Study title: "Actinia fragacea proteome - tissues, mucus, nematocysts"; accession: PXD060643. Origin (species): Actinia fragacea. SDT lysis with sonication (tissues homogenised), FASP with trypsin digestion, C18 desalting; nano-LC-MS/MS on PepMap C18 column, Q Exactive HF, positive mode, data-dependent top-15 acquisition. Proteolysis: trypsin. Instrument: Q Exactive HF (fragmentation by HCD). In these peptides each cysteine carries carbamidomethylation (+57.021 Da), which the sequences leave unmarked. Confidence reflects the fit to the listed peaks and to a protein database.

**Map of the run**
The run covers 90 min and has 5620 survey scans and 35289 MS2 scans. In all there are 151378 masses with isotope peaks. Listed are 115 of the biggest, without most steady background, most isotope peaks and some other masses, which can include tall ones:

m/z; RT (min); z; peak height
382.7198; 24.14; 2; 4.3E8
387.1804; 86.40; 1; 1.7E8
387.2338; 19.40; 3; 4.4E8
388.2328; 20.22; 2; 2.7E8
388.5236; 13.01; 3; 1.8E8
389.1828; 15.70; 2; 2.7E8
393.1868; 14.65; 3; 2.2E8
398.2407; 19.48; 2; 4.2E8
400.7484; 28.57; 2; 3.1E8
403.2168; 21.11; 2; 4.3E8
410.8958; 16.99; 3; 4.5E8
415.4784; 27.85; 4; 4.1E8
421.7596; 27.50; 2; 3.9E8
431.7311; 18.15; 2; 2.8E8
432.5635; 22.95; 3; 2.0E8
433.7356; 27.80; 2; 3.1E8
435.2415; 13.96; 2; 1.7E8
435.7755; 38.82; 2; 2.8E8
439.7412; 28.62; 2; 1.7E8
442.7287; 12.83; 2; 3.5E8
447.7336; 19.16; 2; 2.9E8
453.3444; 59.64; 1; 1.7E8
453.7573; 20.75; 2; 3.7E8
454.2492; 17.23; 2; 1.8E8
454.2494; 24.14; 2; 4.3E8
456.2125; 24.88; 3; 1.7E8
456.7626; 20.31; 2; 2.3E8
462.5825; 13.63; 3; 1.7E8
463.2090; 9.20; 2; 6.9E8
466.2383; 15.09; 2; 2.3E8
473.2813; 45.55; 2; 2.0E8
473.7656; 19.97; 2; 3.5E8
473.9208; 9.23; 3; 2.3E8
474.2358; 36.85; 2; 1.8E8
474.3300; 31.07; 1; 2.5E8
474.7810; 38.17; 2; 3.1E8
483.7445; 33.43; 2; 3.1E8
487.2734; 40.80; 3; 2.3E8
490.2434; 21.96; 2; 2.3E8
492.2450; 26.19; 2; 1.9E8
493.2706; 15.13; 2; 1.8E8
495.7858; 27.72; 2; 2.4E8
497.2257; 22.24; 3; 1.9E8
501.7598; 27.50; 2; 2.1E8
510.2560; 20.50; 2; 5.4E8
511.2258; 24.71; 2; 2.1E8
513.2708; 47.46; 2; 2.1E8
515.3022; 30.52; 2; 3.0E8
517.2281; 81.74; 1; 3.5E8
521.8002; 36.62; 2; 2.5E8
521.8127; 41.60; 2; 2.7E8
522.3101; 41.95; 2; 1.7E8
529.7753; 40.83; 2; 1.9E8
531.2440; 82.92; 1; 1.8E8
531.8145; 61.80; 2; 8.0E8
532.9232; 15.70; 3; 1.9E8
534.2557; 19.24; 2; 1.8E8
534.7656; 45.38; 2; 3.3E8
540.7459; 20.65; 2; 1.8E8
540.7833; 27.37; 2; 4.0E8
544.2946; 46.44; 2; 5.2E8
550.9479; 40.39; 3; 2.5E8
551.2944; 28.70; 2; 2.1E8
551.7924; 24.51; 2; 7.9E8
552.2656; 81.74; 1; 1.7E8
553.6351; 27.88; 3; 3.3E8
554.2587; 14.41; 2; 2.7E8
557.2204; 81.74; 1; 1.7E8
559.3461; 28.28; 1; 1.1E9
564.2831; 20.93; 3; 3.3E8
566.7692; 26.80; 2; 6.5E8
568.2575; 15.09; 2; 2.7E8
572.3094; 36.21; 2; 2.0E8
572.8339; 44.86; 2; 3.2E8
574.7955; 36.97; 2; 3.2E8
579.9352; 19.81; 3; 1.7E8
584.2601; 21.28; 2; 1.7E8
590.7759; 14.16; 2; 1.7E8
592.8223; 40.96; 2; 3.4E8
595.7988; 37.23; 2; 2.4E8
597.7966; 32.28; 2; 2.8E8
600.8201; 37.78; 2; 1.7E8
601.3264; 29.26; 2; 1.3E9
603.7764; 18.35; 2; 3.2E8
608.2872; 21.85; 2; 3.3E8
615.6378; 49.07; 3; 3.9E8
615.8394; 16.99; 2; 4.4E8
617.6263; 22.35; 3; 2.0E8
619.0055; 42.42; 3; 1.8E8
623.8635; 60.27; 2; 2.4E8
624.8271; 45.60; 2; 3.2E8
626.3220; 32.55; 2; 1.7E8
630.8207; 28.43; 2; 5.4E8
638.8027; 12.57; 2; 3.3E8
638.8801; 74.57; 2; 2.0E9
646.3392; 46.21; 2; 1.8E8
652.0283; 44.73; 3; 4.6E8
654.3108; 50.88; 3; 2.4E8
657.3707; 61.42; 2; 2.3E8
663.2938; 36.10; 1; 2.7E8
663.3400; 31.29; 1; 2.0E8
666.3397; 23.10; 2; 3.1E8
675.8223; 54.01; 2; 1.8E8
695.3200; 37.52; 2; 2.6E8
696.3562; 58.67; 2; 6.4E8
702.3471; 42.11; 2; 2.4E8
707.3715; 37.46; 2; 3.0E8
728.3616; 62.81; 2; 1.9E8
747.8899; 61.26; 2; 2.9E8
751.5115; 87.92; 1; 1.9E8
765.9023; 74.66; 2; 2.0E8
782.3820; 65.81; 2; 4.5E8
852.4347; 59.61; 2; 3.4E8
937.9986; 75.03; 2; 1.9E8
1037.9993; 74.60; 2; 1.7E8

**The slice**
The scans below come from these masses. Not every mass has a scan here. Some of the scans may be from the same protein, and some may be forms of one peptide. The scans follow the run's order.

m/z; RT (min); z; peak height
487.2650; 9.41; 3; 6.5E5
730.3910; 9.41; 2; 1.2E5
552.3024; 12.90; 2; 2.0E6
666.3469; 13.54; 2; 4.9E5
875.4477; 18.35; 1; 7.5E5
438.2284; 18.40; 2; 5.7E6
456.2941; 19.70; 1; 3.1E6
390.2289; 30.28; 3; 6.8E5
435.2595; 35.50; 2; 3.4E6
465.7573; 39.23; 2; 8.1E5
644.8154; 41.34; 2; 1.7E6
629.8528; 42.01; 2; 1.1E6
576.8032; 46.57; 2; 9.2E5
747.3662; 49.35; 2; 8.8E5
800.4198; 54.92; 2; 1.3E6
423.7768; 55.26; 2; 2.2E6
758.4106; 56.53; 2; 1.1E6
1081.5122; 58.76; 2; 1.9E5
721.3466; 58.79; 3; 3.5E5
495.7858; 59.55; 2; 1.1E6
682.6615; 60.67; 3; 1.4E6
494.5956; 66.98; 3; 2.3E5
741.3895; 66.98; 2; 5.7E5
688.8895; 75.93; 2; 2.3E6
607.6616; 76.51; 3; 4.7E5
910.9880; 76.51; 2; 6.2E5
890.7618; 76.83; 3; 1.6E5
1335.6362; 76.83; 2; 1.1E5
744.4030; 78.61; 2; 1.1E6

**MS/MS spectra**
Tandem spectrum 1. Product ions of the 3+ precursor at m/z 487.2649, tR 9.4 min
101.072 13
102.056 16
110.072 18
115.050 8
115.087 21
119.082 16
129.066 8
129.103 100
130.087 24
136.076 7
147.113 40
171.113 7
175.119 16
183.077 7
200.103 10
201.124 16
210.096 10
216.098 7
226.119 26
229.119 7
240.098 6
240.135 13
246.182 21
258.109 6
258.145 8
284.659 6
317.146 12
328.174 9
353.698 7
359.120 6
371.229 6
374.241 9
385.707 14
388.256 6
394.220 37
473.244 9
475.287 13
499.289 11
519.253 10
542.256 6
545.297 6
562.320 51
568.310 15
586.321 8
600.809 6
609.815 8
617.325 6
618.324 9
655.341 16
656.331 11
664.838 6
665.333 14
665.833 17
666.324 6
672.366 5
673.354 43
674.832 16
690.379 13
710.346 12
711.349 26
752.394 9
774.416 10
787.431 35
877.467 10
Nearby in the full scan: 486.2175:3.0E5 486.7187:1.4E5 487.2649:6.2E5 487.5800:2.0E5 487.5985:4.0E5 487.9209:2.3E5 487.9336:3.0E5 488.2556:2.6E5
Ion assignments: 101.07 is immonium Q; 102.06 is immonium E; 129.07 is int(GA); 129.10 is y1-H2O; 130.09 is y1-NH3; 147.11 is y1; 171.11 is int(AV); 216.10 is int(QS); 226.12 is int(PQ); 240.10 is int(EQ-H2O); 246.18 is y2; 258.11 is int(EQ); 284.66 is b5-H2O++; 317.15 is int(QST); 328.17 is b6-H2O++; 371.23 is b3; 374.24 is y4; 385.71 is b7++; 394.22 is y8++; 475.29 is y5; 499.29 is b4; 542.26 is int(PQSTGA); 545.30 is y6-NH3; 562.32 is y6; 568.31 is b5-H2O; 586.32 is b5; 655.34 is b6-H2O; 656.33 is b6-NH3; 672.37 is y7-H2O; 673.35 is b6; 690.38 is y7; 752.39 is b7-H2O; 787.43 is y8
Assignment: KLEQSSPQSTGAVK
Est. probability: 0.98
Protein: Ras-related protein Rab-8A-like (LOC116300906, A0A6P8IGA4, Actinia tenebrosa)

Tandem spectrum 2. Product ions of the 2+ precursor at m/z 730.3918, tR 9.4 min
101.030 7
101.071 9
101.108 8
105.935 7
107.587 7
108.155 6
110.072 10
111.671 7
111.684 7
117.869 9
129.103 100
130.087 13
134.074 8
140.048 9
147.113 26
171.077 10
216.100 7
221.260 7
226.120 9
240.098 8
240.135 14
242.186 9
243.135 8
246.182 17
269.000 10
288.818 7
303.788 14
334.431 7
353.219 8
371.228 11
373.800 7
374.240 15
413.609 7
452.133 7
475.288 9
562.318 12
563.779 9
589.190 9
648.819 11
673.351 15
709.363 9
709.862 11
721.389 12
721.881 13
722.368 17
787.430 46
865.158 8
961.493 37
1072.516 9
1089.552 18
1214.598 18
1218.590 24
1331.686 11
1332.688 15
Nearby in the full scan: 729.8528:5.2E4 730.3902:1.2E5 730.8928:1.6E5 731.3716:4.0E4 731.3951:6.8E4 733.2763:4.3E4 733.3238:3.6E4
Same neutral mass as scan 1, in a different charge state and at about the same time. Shared peaks include that scan's b3, b6, y1, y2, y4, y5, y6 and y8.
Ion assignments: 101.07 is immonium Q; 101.11 is a1; 129.10 is y1-H2O; 130.09 is y1-NH3; 147.11 is y1; 216.10 is int(QS); 226.12 is int(PQ); 242.19 is b2; 243.14 is int(LE); 246.18 is y2; 353.22 is b3-H2O; 371.23 is b3; 374.24 is y4; 475.29 is y5; 562.32 is y6; 563.78 is b11-NH3++; 648.82 is b13-NH3++; 673.35 is b6; 721.39 is parent-H2O++; 721.88 is parent-NH3++; 787.43 is y8; 961.49 is y10; 1072.52 is y11-NH3; 1089.55 is y11; 1214.60 is b12; 1218.59 is y12; 1331.69 is y13; 1332.69 is y13 iso1
Assignment: KLEQSSPQSTGAVK
Est. probability: 0.99
Protein: Ras-related protein Rab-8A-like (LOC116300906, A0A6P8IGA4, Actinia tenebrosa)

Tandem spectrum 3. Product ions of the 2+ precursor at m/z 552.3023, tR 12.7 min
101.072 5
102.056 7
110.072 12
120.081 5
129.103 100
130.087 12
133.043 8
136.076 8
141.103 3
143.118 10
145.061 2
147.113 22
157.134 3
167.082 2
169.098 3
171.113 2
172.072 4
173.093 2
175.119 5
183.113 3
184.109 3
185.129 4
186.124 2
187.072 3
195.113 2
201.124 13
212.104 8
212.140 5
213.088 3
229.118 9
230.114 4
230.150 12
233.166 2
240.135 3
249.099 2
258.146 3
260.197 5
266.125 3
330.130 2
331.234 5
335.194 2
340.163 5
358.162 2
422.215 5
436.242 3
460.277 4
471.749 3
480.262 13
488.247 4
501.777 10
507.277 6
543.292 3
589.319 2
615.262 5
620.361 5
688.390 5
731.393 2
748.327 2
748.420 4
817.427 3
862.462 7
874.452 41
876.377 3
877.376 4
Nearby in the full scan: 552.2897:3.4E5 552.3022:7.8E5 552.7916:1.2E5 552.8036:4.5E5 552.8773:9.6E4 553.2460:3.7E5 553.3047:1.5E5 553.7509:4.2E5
Ion assignments: 102.06 is immonium E; 129.10 is y1-H2O; 130.09 is y1-NH3; 147.11 is y1; 212.14 is b2-H2O; 230.15 is b2; 258.15 is b5++; 260.20 is y2; 330.13 is int(EEA); 331.23 is y3; 358.16 is int(EVE); 460.28 is y4; 501.78 is y9++; 543.29 is parent-H2O++; 589.32 is y5; 688.39 is y6; 817.43 is y7; 874.45 is y8
Assignment: TKGEVEEALK
Est. probability: 0.99
Protein: Protein HTATIP2 (LOC116294706, A0A6P8HP99, Actinia tenebrosa)

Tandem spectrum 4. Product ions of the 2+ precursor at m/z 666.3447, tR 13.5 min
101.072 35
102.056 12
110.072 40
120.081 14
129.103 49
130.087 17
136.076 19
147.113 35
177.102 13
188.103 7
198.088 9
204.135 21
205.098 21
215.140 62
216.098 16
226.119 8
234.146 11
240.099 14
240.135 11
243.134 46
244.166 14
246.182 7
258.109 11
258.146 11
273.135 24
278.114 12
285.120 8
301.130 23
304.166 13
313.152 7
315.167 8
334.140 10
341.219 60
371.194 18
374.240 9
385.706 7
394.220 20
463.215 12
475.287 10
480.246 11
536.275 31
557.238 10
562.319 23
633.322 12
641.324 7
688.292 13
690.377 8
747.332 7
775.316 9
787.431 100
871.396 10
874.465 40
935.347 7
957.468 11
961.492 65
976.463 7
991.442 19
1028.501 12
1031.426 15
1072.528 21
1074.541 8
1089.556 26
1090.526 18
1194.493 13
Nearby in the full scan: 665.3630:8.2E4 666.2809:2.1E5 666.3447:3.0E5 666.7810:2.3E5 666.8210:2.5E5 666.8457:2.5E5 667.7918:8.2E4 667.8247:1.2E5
Against scan 2, the neutral mass is about 128.09 Da lighter. Shared peaks include that scan's y1, y2, y4, y5, y6, y8, y10 and y11. Shifted by that mass: that scan's b3 to 243.13 (b2 here).
Ion assignments: 101.07 is immonium Q; 102.06 is immonium E; 129.10 is y1-H2O; 130.09 is y1-NH3; 147.11 is y1; 188.10 is int(QS-CO); 198.09 is int(QS-H2O); 215.14 is a2; 216.10 is int(QS); 226.12 is int(PQ); 240.10 is int(EQ-H2O); 243.13 is b2; 246.18 is y2; 258.11 is int(EQ); 313.15 is int(SPQ); 371.19 is b3; 374.24 is y4; 385.71 is y8-NH3++; 394.22 is y8++; 475.29 is y5; 536.28 is y11-H2O++; 562.32 is y6; 690.38 is y7; 787.43 is y8; 874.47 is y9; 961.49 is y10; 1072.53 is y11-NH3; 1089.56 is y11
Assignment: LEQSSPQSTGAVK
Est. probability: 0.99
Protein: Ras-related protein Rab-8A-like (LOC116300906, A0A6P8IGA4, Actinia tenebrosa)

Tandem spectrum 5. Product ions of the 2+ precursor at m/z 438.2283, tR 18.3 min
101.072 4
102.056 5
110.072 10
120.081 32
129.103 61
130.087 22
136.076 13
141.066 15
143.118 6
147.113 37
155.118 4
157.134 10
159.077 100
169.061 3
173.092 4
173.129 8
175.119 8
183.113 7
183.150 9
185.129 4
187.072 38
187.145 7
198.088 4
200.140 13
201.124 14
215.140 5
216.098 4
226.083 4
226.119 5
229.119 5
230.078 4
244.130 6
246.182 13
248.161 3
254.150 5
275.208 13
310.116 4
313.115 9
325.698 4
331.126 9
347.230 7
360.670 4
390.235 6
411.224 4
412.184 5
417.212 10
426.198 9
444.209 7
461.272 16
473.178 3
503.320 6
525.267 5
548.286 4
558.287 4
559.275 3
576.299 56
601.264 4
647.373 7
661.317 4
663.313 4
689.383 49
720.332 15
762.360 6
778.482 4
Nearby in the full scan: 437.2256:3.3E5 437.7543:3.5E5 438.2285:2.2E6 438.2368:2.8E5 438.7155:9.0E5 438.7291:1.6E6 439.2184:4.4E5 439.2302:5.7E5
Ion assignments: 129.10 is y1-H2O; 130.09 is y1-NH3; 147.11 is y1; 157.13 is int(AL-CO); 159.08 is a2; 169.06 is b2-H2O; 173.13 is int(TV-CO); 183.11 is int(TV-H2O); 185.13 is int(AL); 187.07 is b2; 198.09 is int(NT-H2O); 201.12 is int(TV); 216.10 is int(NT); 229.12 is int(LD); 230.08 is int(DN); 246.18 is y2; 313.12 is int(DNT-H2O); 331.13 is int(DNT); 347.23 is y3; 444.21 is int(LDNT); 461.27 is y4; 558.29 is y5-H2O; 559.28 is y5-NH3; 576.30 is y5; 689.38 is y6
Assignment: DALDNTVK
Est. probability: 0.95
Protein: Endophilin-A3-like (LOC116296801, A0A6P8HZC3, Actinia tenebrosa)

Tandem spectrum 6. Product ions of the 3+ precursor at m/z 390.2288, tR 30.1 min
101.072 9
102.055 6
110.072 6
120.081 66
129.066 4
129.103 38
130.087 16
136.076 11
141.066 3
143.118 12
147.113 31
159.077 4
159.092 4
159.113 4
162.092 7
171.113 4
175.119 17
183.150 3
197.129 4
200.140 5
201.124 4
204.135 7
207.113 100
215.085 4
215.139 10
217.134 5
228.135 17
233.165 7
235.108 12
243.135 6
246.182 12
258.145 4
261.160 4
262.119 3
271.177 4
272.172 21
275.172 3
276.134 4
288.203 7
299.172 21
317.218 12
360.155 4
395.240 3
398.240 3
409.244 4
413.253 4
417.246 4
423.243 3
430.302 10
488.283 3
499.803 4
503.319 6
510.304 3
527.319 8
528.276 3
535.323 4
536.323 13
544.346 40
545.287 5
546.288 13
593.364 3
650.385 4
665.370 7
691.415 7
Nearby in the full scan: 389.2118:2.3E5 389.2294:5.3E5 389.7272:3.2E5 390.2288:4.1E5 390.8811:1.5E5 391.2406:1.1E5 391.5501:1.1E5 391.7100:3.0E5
Ion assignments: 102.06 is immonium E; 175.12 is y1; 271.18 is y2-NH3; 272.17 is a3; 288.20 is y2; 395.24 is b4-H2O; 413.25 is b4; 417.25 is y3; 510.30 is b5; 528.28 is y4-H2O; 546.29 is y4
Assignment: GNKLPIEELR
Est. probability: 0.90
Protein: Endophilin-A3-like (LOC116296801, A0A6P8HZC3, Actinia tenebrosa)

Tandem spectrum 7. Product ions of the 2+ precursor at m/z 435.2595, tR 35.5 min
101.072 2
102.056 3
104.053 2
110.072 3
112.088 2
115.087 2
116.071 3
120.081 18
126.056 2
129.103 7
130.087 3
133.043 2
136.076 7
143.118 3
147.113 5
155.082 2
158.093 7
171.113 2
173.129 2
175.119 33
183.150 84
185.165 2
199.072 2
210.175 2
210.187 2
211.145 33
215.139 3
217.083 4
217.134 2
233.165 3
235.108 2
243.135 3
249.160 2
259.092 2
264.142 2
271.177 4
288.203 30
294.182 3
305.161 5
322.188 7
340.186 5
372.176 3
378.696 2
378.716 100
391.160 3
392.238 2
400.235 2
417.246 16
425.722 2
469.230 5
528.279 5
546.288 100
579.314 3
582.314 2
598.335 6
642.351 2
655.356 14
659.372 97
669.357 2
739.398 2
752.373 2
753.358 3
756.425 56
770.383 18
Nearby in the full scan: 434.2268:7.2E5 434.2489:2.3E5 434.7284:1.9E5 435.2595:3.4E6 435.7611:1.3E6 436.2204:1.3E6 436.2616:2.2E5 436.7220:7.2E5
Relative to scan 6, this peptide measures about 299.16 Da lighter. The peaks in common include that scan's y1, y2, y3 and y4. Moved by the same mass: scan 6's b5 to 211.15 (b2 here).
Ion assignments: 102.06 is immonium E; 112.09 is immonium R-NH3; 158.09 is y1-NH3; 175.12 is y1; 183.15 is a2; 211.15 is b2; 215.14 is int(IE-CO); 243.14 is int(IE); 259.09 is int(EE); 271.18 is y2-NH3; 288.20 is y2; 340.19 is int(PIE); 372.18 is int(IEE); 378.72 is y6++; 417.25 is y3; 469.23 is int(PIEE); 528.28 is y4-H2O; 546.29 is y4; 582.31 is b5; 642.35 is y5-NH3; 659.37 is y5; 739.40 is y6-NH3; 756.43 is y6
Assignment: LPIEELR
Est. probability: 0.99
Protein: Endophilin-A3-like (LOC116296801, A0A6P8HZC3, Actinia tenebrosa)

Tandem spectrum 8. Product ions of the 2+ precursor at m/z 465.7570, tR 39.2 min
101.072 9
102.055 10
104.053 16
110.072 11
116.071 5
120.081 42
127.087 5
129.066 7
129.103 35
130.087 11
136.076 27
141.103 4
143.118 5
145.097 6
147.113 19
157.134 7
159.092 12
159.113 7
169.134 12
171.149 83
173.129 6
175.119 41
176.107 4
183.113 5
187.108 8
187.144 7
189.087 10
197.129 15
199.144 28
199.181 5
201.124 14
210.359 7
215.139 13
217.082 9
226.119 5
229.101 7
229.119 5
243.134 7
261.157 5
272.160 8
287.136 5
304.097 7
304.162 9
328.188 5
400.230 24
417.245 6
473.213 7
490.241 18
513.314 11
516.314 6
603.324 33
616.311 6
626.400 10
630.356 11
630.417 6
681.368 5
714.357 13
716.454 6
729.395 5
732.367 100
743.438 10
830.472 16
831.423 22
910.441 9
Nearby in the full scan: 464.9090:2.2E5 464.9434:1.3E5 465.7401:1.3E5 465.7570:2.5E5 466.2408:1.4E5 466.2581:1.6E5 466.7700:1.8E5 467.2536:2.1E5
Ion assignments: 102.06 is immonium E; 159.09 is immonium W; 171.15 is a2; 175.12 is y1; 199.14 is b2; 201.12 is int(VE-CO); 215.14 is int(EL-CO); 229.12 is int(VE); 243.13 is int(EL); 287.14 is y2-NH3; 304.16 is y2; 328.19 is b3; 473.21 is y3-NH3; 490.24 is y3; 603.32 is y4; 714.36 is y5-H2O; 732.37 is y5
Assignment: VVELWER
Est. probability: 0.99
Protein: Alpha-2-macroglobulin receptor-associated protein-like (LOC116289409, A0A6P8H9I2, Actinia tenebrosa)

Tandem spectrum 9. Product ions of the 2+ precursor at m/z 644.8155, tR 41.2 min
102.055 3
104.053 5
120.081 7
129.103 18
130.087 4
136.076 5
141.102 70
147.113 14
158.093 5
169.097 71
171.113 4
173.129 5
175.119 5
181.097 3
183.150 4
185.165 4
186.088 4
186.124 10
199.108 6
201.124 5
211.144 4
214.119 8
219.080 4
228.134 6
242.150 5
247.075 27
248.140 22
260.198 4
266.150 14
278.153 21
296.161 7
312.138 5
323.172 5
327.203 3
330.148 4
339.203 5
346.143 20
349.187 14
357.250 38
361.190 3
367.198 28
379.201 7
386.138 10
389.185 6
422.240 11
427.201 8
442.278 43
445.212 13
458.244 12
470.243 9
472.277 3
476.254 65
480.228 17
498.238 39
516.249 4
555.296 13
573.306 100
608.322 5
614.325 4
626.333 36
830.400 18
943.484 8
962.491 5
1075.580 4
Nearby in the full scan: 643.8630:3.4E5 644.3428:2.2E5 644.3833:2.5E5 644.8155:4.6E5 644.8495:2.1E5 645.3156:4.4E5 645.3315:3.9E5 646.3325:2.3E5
Ion assignments: 102.06 is immonium E; 104.05 is immonium M; 158.09 is y1-NH3; 175.12 is y1; 219.08 is a2; 247.08 is b2; 346.14 is b3; 442.28 is y4; 614.33 is y6; 830.40 is y8; 943.48 is y9
Assignment: MDVISEGDPGLR
Est. probability: 0.80
Runners-up: anything else (confidence 0.20)
Protein: Protein FAM114A2-like (LOC116308794, A0A6P8J5Y7, Actinia tenebrosa), if the peptide is right

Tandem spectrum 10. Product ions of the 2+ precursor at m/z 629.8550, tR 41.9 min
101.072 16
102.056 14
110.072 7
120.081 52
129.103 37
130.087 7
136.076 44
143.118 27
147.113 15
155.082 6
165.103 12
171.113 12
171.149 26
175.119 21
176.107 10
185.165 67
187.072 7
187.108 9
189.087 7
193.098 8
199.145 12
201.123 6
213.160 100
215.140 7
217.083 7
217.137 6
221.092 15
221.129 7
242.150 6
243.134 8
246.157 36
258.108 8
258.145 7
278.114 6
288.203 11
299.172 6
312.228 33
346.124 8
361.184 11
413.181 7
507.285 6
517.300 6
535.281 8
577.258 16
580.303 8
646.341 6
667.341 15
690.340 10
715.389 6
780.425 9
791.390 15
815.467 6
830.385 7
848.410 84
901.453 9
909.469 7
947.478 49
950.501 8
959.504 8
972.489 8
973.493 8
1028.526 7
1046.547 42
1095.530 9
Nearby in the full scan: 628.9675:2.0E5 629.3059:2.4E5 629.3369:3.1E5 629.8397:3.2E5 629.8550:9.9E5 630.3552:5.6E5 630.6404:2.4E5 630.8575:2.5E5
Ion assignments: 171.15 is int(VV-CO); 175.12 is y1; 185.17 is a2; 187.07 is int(DA); 189.09 is int(TD-CO); 199.15 is int(VV); 213.16 is b2; 215.14 is int(TI); 217.08 is int(TD); 246.16 is y2; 258.15 is int(VGT); 312.23 is b3; 361.18 is y3; 577.26 is y5; 690.34 is y6; 791.39 is y7; 848.41 is y8; 947.48 is y9; 1046.55 is y10
Assignment: IVVVGTITDDAR
Est. probability: 0.99
Protein: 60S ribosomal protein L18-like (LOC116304908, A0A6P8IWZ8, Actinia tenebrosa)

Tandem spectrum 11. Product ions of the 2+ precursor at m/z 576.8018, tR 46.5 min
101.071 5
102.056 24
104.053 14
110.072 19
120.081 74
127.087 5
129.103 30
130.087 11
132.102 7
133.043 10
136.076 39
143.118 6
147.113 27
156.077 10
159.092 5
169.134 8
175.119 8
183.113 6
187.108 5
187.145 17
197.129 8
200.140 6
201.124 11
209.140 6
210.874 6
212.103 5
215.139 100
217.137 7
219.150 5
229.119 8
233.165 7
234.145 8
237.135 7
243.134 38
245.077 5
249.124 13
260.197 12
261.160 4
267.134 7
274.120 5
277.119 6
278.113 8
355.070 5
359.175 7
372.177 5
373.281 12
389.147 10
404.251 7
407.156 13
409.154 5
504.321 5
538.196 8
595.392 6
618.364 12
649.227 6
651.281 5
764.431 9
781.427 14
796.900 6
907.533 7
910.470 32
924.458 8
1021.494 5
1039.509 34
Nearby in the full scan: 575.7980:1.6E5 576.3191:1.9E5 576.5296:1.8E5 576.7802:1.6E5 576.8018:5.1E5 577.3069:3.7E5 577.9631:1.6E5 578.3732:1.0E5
Ion assignments: 102.06 is immonium E; 104.05 is immonium M; 129.10 is y1-H2O; 130.09 is y1-NH3; 136.08 is immonium Y; 147.11 is y1; 215.14 is a2; 243.13 is b2; 260.20 is y2; 278.11 is int(YN); 359.18 is int(NML); 372.18 is b3; 373.28 is y3; 389.15 is int(EYN-H2O); 407.16 is int(EYN); 409.15 is int(YNM); 504.32 is y4; 538.20 is int(EYNM); 618.36 is y5; 781.43 is y6; 910.47 is y7; 1021.49 is y8-H2O; 1039.51 is y8
Assignment: IEEYNMLLK
Est. probability: 0.99
Protein: Alpha-2-macroglobulin receptor-associated protein-like (LOC116289409, A0A6P8H9I2, Actinia tenebrosa)

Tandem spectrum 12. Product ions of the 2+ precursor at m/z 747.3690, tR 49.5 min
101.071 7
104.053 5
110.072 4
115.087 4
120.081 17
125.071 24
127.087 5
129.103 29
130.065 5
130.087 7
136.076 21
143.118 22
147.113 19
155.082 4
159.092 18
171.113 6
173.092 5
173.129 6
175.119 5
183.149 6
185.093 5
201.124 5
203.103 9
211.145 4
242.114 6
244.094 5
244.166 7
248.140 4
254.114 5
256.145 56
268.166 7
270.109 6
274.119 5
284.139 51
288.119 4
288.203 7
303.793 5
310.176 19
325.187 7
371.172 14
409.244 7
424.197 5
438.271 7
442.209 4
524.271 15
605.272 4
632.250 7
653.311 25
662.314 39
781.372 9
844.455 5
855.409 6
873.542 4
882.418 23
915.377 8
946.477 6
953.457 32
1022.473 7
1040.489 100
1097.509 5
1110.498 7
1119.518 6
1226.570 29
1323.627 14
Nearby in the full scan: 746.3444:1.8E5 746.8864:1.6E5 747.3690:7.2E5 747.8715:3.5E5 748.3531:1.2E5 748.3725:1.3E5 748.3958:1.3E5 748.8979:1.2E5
Ion assignments: 101.07 is immonium Q; 129.10 is y1-H2O; 130.09 is y1-NH3; 136.08 is immonium Y; 143.12 is a2; 147.11 is y1; 155.08 is int(AT-H2O); 159.09 is immonium W; 171.11 is b2; 173.09 is int(AT); 183.15 is int(LP-CO); 211.15 is int(LP); 256.15 is int(PW-CO); 268.17 is b3; 274.12 is int(WS); 284.14 is int(PW); 310.18 is y2; 371.17 is int(PWS); 409.24 is y3; 442.21 is int(PWSA); 524.27 is y4; 605.27 is y10-NH3++; 653.31 is y5; 662.31 is y11++; 781.37 is y6; 882.42 is y7; 953.46 is y8; 1022.47 is y9-H2O; 1040.49 is y9; 1226.57 is y10; 1323.63 is y11
Assignment: GLPWSATQEDVYK
Est. probability: 0.99
Protein: Heterogeneous nuclear ribonucleoprotein F-like isoform X1 (LOC116303941, A0A6P8IT77, Actinia tenebrosa)

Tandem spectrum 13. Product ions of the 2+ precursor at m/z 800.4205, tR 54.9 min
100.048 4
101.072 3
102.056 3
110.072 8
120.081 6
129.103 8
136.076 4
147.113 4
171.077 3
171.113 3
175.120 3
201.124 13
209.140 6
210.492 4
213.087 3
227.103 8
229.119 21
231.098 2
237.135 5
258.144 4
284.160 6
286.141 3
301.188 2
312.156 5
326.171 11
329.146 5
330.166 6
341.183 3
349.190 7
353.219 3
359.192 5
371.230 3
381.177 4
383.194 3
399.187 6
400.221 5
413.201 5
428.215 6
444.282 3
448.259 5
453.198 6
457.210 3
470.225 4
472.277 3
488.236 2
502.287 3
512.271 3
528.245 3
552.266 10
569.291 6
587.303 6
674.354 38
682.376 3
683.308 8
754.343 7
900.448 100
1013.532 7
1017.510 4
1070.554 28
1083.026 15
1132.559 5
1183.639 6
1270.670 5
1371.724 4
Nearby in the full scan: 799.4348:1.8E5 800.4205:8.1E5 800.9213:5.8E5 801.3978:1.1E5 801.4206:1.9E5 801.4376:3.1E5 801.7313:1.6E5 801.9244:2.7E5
Ion assignments: 102.06 is immonium E; 129.10 is y1-H2O; 147.11 is y1; 171.11 is int(LG); 201.12 is a2; 213.09 is int(ET-H2O); 227.10 is int(PE); 229.12 is b2; 231.10 is int(ET); 258.14 is int(SLG); 312.16 is b3-H2O; 326.17 is int(PEV); 330.17 is b3; 349.19 is y3; 359.19 is int(TSLG); 371.23 is int(SLGI); 399.19 is b4-H2O; 448.26 is y4; 453.20 is int(PEPE); 457.21 is int(PEVM); 512.27 is b5-H2O; 528.25 is int(PEVMA); 552.27 is int(PEPEV); 569.29 is b6-H2O; 587.30 is b6; 674.35 is y6; 682.38 is b7-H2O; 683.31 is int(PEPEVM); 900.45 is y8; 1013.53 is y9; 1070.55 is y10; 1183.64 is y11; 1270.67 is y12; 1371.72 is y13
Assignment: VETSLGIPEPEVMAK
Est. probability: 0.99
Protein: Protein FAM114A2-like (LOC116308794, A0A6P8J5Y7, Actinia tenebrosa)

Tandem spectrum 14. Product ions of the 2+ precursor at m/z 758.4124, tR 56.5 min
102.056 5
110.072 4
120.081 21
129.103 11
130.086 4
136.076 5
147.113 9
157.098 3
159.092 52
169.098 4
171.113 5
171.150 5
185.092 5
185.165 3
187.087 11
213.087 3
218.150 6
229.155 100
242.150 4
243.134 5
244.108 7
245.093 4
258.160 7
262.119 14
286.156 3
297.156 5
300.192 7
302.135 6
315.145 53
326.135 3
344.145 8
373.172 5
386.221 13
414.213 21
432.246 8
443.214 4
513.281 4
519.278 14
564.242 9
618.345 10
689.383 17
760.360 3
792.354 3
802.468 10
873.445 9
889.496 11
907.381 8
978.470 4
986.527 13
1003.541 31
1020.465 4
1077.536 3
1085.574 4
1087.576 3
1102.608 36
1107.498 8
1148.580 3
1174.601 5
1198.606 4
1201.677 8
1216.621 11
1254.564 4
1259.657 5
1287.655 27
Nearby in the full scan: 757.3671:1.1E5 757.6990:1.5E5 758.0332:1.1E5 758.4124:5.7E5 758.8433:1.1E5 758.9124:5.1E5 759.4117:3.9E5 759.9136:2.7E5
Ion assignments: 129.10 is y1-H2O; 130.09 is y1-NH3; 147.11 is y1; 159.09 is immonium W; 171.11 is int(AV); 218.15 is y2; 244.11 is int(GW); 258.16 is int(WV-CO); 286.16 is int(WV); 300.19 is y3-NH3; 302.14 is int(VSD); 315.15 is b3; 373.17 is int(AVSD); 386.22 is a4; 414.21 is b4; 432.25 is y4; 513.28 is b5; 519.28 is y5; 618.35 is y6; 689.38 is y7; 802.47 is y8; 889.50 is y9; 1003.54 is y10; 1085.57 is y11-NH3; 1102.61 is y11; 1201.68 is y12
Assignment: AGWVVNSIAVSDVAK
Est. probability: 0.99
Protein: Protein HTATIP2 (LOC116294706, A0A6P8HP99, Actinia tenebrosa)

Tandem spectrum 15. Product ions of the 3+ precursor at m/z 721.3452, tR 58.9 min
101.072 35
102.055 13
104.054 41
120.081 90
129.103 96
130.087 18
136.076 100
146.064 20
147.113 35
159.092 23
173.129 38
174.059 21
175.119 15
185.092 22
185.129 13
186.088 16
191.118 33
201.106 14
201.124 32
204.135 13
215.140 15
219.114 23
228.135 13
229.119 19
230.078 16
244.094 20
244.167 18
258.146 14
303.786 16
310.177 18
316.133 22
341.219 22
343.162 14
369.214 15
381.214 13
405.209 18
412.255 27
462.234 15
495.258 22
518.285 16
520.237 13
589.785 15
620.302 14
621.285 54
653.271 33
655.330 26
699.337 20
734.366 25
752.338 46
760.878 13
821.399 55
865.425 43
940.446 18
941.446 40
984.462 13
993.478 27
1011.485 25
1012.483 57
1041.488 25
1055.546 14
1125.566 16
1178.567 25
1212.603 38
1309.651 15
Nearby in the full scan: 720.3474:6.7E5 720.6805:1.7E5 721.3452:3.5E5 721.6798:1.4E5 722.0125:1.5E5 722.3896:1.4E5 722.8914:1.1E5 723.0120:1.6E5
Ion assignments: 101.07 is immonium Q; 102.06 is immonium E; 104.05 is immonium M; 129.10 is y1-H2O; 130.09 is y1-NH3; 136.08 is immonium Y; 146.06 is a1; 147.11 is y1; 174.06 is b1; 204.14 is y2; 341.22 is int(VIQ); 343.16 is int(NEV); 405.21 is y4; 520.24 is y5; 589.79 is b10++; 621.29 is y6; 653.27 is b5; 734.37 is y7; 752.34 is b6; 821.40 is y8; 865.43 is b7; 984.46 is y9; 993.48 is b8; 1041.49 is y10; 1178.57 is b10
Assignment: [Acetyl]-MNEVHVIQQGYSLTDSNGK
Est. probability: 0.99
Protein: Metallo-beta-lactamase domain-containing protein 1-like (LOC116291890, A0A6P8HGL4, Actinia tenebrosa)

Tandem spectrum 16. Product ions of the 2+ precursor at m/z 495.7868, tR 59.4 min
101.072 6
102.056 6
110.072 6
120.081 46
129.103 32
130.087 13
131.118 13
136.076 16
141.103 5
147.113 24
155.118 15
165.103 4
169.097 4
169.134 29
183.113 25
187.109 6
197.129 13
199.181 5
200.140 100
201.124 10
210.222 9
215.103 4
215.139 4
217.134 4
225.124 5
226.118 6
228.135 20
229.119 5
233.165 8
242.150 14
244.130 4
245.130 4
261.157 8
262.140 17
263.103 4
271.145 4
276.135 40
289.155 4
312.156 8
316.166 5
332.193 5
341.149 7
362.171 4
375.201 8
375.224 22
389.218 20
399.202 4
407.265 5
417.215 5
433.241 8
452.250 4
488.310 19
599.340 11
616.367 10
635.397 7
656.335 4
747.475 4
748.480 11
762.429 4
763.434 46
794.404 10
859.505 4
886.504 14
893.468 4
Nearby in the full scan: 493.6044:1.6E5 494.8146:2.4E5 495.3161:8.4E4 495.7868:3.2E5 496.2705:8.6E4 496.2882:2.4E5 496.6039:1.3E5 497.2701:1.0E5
Ion assignments: 101.07 is immonium Q; 120.08 is immonium F; 129.10 is y1-H2O; 130.09 is y1-NH3; 147.11 is y1; 200.14 is a2; 201.12 is int(LD-CO); 228.14 is b2; 229.12 is int(LD); 242.15 is int(QI); 244.13 is y2-H2O; 262.14 is y2; 276.14 is int(FQ); 375.20 is b3; 375.22 is y3; 389.22 is int(LFQ); 488.31 is y4; 599.34 is y5-NH3; 616.37 is y5; 763.43 is y6
Assignment: NLFQILDK
Est. probability: 0.99
Protein: Alpha-2-macroglobulin receptor-associated protein-like (LOC116289409, A0A6P8H9I2, Actinia tenebrosa)

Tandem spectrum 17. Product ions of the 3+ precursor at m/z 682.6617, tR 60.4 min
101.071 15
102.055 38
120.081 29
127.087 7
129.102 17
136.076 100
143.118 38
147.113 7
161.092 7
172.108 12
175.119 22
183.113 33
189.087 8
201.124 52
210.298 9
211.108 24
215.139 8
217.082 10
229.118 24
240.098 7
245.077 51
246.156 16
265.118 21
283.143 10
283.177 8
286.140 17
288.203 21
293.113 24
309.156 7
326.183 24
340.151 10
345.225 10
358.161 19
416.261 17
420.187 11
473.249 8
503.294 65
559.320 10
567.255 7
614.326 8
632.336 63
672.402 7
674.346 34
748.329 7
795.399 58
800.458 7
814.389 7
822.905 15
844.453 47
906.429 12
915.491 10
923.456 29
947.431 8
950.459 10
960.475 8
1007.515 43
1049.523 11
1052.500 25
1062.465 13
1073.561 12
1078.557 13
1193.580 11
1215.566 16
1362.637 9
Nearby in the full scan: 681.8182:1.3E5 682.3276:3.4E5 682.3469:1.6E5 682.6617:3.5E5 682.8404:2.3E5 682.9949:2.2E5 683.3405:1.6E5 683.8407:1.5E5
Ion assignments: no ion series assigned
Assignment: not identified

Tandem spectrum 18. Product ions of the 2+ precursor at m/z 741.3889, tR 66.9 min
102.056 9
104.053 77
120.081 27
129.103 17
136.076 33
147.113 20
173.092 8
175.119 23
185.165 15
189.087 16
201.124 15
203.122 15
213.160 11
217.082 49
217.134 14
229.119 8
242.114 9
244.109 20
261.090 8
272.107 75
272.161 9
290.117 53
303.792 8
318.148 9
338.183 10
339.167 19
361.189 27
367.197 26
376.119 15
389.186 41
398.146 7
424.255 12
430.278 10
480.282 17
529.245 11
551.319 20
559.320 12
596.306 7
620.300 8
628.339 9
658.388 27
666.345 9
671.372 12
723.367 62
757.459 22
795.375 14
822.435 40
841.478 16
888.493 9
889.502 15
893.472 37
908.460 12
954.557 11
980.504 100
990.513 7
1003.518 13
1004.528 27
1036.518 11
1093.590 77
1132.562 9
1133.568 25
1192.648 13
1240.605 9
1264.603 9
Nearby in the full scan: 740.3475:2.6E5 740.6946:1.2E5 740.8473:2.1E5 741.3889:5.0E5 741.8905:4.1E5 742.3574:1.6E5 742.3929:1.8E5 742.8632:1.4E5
Ion assignments: 104.05 is immonium M; 129.10 is y1-H2O; 136.08 is immonium Y; 147.11 is y1; 185.17 is int(VL-CO); 201.12 is int(LS); 213.16 is int(VL); 272.11 is b3-H2O; 272.16 is int(LSA); 290.12 is b3; 318.15 is int(SMV); 361.19 is a4; 367.20 is y3; 389.19 is b4; 480.28 is y4; 551.32 is y5; 666.35 is y6; 723.37 is y7; 822.44 is y8; 893.47 is y9; 980.50 is y10; 1093.59 is y11; 1192.65 is y12
Assignment: ASMVLSAVGDALGYK
Est. probability: 0.99
Protein: ADP-ribosylhydrolase ARH1 (LOC116298878, A0A6P8I7S4, Actinia tenebrosa)

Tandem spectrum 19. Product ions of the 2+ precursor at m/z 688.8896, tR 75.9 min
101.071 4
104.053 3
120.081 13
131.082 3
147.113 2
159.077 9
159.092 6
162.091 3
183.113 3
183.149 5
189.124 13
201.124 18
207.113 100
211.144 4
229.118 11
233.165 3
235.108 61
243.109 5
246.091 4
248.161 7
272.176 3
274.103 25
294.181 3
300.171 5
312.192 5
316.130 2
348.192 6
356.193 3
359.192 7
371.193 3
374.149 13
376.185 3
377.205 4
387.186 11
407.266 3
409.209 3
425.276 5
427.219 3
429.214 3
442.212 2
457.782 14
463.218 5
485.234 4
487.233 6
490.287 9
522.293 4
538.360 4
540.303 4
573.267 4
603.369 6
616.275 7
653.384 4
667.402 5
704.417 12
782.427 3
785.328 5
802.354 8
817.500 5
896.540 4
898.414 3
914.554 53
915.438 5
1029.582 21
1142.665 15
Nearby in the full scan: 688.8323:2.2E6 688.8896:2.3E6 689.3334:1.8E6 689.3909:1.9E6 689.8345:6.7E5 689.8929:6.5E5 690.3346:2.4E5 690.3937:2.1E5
Ion assignments: 120.08 is immonium F; 147.11 is y1; 183.15 is int(PL-CO); 201.12 is int(LD-CO); 207.11 is a2; 211.14 is int(PL); 229.12 is int(LD); 235.11 is b2; 248.16 is y2; 294.18 is int(PLT-H2O); 312.19 is int(PLT); 348.19 is b3; 359.19 is y3-H2O; 376.19 is int(FLD); 377.21 is y3; 425.28 is int(PLTL); 427.22 is int(DPLT); 457.78 is y8++; 463.22 is b4; 490.29 is y4; 538.36 is int(PLTLL); 603.37 is y5; 667.40 is int(PLTLLE); 704.42 is y6; 817.50 is y7; 896.54 is y8-H2O; 914.55 is y8; 1029.58 is y9; 1142.67 is y10
Assignment: SFLDPLTLLETK
Est. probability: 0.99
Protein: Endophilin-A3-like (LOC116296801, A0A6P8HZC3, Actinia tenebrosa)

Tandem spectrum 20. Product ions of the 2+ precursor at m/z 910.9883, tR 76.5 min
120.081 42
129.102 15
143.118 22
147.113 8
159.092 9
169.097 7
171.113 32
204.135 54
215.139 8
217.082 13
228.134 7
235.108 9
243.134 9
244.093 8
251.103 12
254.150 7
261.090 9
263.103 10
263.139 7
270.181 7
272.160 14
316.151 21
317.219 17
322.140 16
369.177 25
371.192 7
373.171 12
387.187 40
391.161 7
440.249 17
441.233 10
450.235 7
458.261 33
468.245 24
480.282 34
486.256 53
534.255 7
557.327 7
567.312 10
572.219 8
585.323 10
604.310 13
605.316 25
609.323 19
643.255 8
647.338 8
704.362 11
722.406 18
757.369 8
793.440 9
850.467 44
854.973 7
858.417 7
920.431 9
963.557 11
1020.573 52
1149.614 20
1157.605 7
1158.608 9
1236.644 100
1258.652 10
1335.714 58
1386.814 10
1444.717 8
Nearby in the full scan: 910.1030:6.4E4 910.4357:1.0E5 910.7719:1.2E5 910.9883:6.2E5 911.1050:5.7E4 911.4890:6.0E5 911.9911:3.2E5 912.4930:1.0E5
Ion assignments: 129.10 is y1-H2O; 143.12 is a2; 147.11 is y1; 171.11 is b2; 204.14 is y2; 215.14 is int(LT); 217.08 is int(TD); 228.13 is int(GLG); 243.13 is int(LE); 254.15 is b3-H2O; 272.16 is b3; 316.15 is int(TDV); 317.22 is y3; 369.18 is b4-H2O; 371.19 is int(GALE); 373.17 is int(VSEG); 387.19 is b4; 458.26 is a5; 468.25 is b5-H2O; 480.28 is y4; 486.26 is b5; 557.33 is a6; 567.31 is b6-H2O; 585.32 is b6; 609.32 is y5; 722.41 is y6; 793.44 is y7; 850.47 is y8; 858.42 is b9; 963.56 is y9; 1020.57 is y10; 1149.61 is y11; 1236.64 is y12; 1335.71 is y13
Assignment: GLTDVVSEGLGALEYIGK
Est. probability: 0.99
Protein: Protein FAM114A2-like (LOC116308794, A0A6P8J5Y7, Actinia tenebrosa)

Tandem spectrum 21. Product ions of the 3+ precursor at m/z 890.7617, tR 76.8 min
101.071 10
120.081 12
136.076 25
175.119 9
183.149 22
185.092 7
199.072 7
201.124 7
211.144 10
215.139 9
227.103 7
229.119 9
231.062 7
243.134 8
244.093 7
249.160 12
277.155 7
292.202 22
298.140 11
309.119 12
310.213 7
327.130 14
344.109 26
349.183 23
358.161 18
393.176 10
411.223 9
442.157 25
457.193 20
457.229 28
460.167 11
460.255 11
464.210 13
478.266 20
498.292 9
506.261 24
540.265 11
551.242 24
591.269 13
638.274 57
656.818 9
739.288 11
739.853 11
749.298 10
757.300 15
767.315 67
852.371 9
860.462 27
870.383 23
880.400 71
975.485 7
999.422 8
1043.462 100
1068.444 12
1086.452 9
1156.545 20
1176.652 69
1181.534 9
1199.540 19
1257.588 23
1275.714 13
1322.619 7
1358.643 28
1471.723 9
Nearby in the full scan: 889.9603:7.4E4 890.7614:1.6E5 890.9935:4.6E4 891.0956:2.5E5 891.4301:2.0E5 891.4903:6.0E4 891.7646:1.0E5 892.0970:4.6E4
Ion assignments: 101.07 is immonium Q; 136.08 is immonium Y; 175.12 is y1; 199.07 is b2-H2O; 201.12 is int(SL); 215.14 is int(IT); 227.10 is int(PE); 243.13 is int(IE); 244.09 is int(QD); 249.16 is int(LY-CO); 277.16 is int(LY); 298.14 is int(PEA); 327.13 is b3-H2O; 349.18 is y3; 411.22 is int(PEAI); 442.16 is b4-H2O; 460.17 is b4; 464.21 is y4; 540.27 is int(PEAIE); 551.24 is y5; 638.27 is y6; 739.29 is b7-H2O; 749.30 is y7-H2O; 757.30 is b7; 767.32 is y7; 852.37 is b8-H2O; 870.38 is b8; 880.40 is y8; 999.42 is b9; 1043.46 is y9; 1068.44 is b10-H2O; 1086.45 is b10; 1156.55 is y10; 1181.53 is b11-H2O; 1199.54 is b11; 1257.59 is y11; 1358.64 is y12; 1471.72 is y13
Assignment: ESQDPEAIESLITTLYLESSDSSR
Est. probability: 0.99
Protein: Protein FAM114A2-like (LOC116308794, A0A6P8J5Y7, Actinia tenebrosa)

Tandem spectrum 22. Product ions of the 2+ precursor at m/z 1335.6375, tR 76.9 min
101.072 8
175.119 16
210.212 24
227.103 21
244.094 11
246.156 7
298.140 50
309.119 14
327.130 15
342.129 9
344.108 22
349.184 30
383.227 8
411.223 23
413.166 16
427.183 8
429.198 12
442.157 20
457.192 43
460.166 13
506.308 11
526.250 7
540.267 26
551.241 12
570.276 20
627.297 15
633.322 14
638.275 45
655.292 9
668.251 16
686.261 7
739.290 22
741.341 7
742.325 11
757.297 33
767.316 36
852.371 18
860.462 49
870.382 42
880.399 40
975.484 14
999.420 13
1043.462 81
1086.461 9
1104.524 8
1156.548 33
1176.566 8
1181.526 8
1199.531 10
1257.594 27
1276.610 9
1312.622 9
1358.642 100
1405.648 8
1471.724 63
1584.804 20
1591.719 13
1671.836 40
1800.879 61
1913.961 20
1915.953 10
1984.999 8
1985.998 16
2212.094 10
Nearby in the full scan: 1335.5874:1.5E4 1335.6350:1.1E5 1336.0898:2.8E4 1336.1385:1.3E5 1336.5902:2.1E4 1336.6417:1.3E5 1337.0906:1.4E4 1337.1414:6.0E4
Same neutral mass as scan 21, at another charge and at about the same time. Recurring here: scan 21's y6, y7, y8, y9, y10, y11, y12 and y13.
Ion assignments: 101.07 is immonium Q; 175.12 is y1; 227.10 is int(PE); 244.09 is int(QD); 298.14 is int(PEA); 327.13 is b3-H2O; 342.13 is int(DPE); 349.18 is y3; 411.22 is int(PEAI); 413.17 is int(DPEA); 442.16 is b4-H2O; 460.17 is b4; 540.27 is int(PEAIE); 551.24 is y5; 627.30 is int(PEAIES); 638.28 is y6; 668.25 is b6-H2O; 686.26 is b6; 739.29 is b7-H2O; 757.30 is b7; 767.32 is y7; 852.37 is b8-H2O; 870.38 is b8; 880.40 is y8; 999.42 is b9; 1043.46 is y9; 1086.46 is b10; 1156.55 is y10; 1181.53 is b11-H2O; 1199.53 is b11; 1257.59 is y11; 1312.62 is b12; 1358.64 is y12; 1471.72 is y13; 1584.80 is y14; 1671.84 is y15; 1800.88 is y16; 1913.96 is y17; 1985.00 is y18; 1986.00 is y18 iso1
Assignment: ESQDPEAIESLITTLYLESSDSSR
Est. probability: 0.99
Protein: Protein FAM114A2-like (LOC116308794, A0A6P8J5Y7, Actinia tenebrosa)

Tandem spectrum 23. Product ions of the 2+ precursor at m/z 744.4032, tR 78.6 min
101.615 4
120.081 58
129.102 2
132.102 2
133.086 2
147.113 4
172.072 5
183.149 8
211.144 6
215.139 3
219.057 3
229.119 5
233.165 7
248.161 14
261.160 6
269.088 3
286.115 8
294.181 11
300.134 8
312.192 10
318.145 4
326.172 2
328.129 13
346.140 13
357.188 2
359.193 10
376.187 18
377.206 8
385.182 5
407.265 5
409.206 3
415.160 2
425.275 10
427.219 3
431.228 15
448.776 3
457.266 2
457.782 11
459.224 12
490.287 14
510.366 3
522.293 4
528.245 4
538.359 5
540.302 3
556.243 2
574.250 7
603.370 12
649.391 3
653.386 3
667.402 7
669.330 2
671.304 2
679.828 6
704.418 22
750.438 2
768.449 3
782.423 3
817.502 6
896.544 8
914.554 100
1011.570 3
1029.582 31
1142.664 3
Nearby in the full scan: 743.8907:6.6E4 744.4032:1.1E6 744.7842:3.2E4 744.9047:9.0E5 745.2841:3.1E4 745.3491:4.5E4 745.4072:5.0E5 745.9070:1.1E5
Against scan 19, this peptide measures about 111.03 Da heavier. Recurring here: scan 19's y4, y5, y6, y7, y8, y8++, y9 and y10. Moved by the same mass: that scan's b2 to 346.14 (b3 here), b3 to 459.22 (b4 here), b4 to 574.25 (b5 here).
Ion assignments: 120.08 is immonium F; 129.10 is y1-H2O; 147.11 is y1; 183.15 is int(PL-CO); 211.14 is int(PL); 215.14 is int(LT); 229.12 is int(LD); 233.17 is int(FL-CO); 248.16 is y2; 261.16 is int(FL); 294.18 is int(PLT-H2O); 312.19 is int(PLT); 318.15 is a3; 326.17 is int(LDP); 328.13 is b3-H2O; 346.14 is b3; 359.19 is y3-H2O; 376.19 is int(FLD); 377.21 is y3; 425.28 is int(PLTL); 427.22 is int(DPLT); 431.23 is a4; 448.78 is y8-H2O++; 457.27 is int(TLLE); 457.78 is y8++; 459.22 is b4; 490.29 is y4; 538.36 is int(PLTLL); 556.24 is b5-H2O; 574.25 is b5; 603.37 is y5; 667.40 is int(PLTLLE); 671.30 is b6; 704.42 is y6; 817.50 is y7; 896.54 is y8-H2O; 914.55 is y8; 1011.57 is y9-H2O; 1029.58 is y9; 1142.66 is y10
Assignment: [Gln->pyro-Glu]-QSFLDPLTLLETK
Est. probability: 0.99
Protein: Endophilin-A3-like (LOC116296801, A0A6P8HZC3, Actinia tenebrosa)

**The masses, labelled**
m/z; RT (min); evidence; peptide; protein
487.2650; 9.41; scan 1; KLEQSSPQSTGAVK; Ras-related protein Rab-8A-like (A0A6P8IGA4)
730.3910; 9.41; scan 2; KLEQSSPQSTGAVK; Ras-related protein Rab-8A-like (A0A6P8IGA4)
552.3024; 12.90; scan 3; TKGEVEEALK; Protein HTATIP2 (A0A6P8HP99)
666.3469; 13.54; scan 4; LEQSSPQSTGAVK; Ras-related protein Rab-8A-like (A0A6P8IGA4)
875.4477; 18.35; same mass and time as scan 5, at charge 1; DALDNTVK; Endophilin-A3-like (A0A6P8HZC3)
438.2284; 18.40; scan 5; DALDNTVK; Endophilin-A3-like (A0A6P8HZC3)
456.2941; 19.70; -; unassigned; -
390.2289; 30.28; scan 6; GNKLPIEELR; Endophilin-A3-like (A0A6P8HZC3)
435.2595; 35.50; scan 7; LPIEELR; Endophilin-A3-like (A0A6P8HZC3)
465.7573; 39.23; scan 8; VVELWER; Alpha-2-macroglobulin receptor-associated protein-like (A0A6P8H9I2)
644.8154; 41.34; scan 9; MDVISEGDPGLR (uncertain); Protein FAM114A2-like (A0A6P8J5Y7), if the peptide is right
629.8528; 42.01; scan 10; IVVVGTITDDAR; 60S ribosomal protein L18-like (A0A6P8IWZ8)
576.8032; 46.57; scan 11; IEEYNMLLK; Alpha-2-macroglobulin receptor-associated protein-like (A0A6P8H9I2)
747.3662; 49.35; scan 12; GLPWSATQEDVYK; Heterogeneous nuclear ribonucleoprotein F-like isoform X1 (A0A6P8IT77)
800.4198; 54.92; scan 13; VETSLGIPEPEVMAK; Protein FAM114A2-like (A0A6P8J5Y7)
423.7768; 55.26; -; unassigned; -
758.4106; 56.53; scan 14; AGWVVNSIAVSDVAK; Protein HTATIP2 (A0A6P8HP99)
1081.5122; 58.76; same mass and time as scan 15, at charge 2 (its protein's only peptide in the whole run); [Acetyl]-MNEVHVIQQGYSLTDSNGK; Metallo-beta-lactamase domain-containing protein 1-like (A0A6P8HGL4) (rests on one peptide)
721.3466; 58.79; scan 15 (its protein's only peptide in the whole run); [Acetyl]-MNEVHVIQQGYSLTDSNGK; Metallo-beta-lactamase domain-containing protein 1-like (A0A6P8HGL4) (rests on one peptide)
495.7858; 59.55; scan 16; NLFQILDK; Alpha-2-macroglobulin receptor-associated protein-like (A0A6P8H9I2)
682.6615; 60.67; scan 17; unassigned; -
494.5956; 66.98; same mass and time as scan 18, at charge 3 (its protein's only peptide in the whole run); ASMVLSAVGDALGYK; ADP-ribosylhydrolase ARH1 (A0A6P8I7S4) (rests on one peptide)
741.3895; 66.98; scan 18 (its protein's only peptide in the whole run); ASMVLSAVGDALGYK; ADP-ribosylhydrolase ARH1 (A0A6P8I7S4) (rests on one peptide)
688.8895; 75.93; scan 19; SFLDPLTLLETK; Endophilin-A3-like (A0A6P8HZC3)
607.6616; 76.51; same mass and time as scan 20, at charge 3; GLTDVVSEGLGALEYIGK; Protein FAM114A2-like (A0A6P8J5Y7)
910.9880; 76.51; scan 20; GLTDVVSEGLGALEYIGK; Protein FAM114A2-like (A0A6P8J5Y7)
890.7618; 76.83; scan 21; ESQDPEAIESLITTLYLESSDSSR; Protein FAM114A2-like (A0A6P8J5Y7)
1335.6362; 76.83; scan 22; ESQDPEAIESLITTLYLESSDSSR; Protein FAM114A2-like (A0A6P8J5Y7)
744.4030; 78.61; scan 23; [Gln->pyro-Glu]-QSFLDPLTLLETK; Endophilin-A3-like (A0A6P8HZC3)

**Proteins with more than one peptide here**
- Scans 1, 2 and 4: 2 peptides of Ras-related protein Rab-8A-like (LOC116300906, A0A6P8IGA4, Actinia tenebrosa). These scans cover residues 176-189 of its 207 residues.
- Scans 3 and 14: 2 peptides of Protein HTATIP2 (LOC116294706, A0A6P8HP99, Actinia tenebrosa). These scans cover residues 159-168 and 196-210 of its 245 residues.
- Scans 5, 6, 7, 19 and 23: 5 peptides of Endophilin-A3-like (LOC116296801, A0A6P8HZC3, Actinia tenebrosa). These scans cover residues 129-149 and 175-184 of its 352 residues.
- Scans 8, 11 and 16: 3 peptides of Alpha-2-macroglobulin receptor-associated protein-like (LOC116289409, A0A6P8H9I2, Actinia tenebrosa). These scans cover residues 89-96, 162-170 and 233-239 of its 323 residues.
- Scans 13, 20, 21 and 22: 3 peptides of Protein FAM114A2-like (LOC116308794, A0A6P8J5Y7, Actinia tenebrosa). These scans cover residues 293-307, 363-380 and 626-649 of its 676 residues. Scan 9 may belong here too.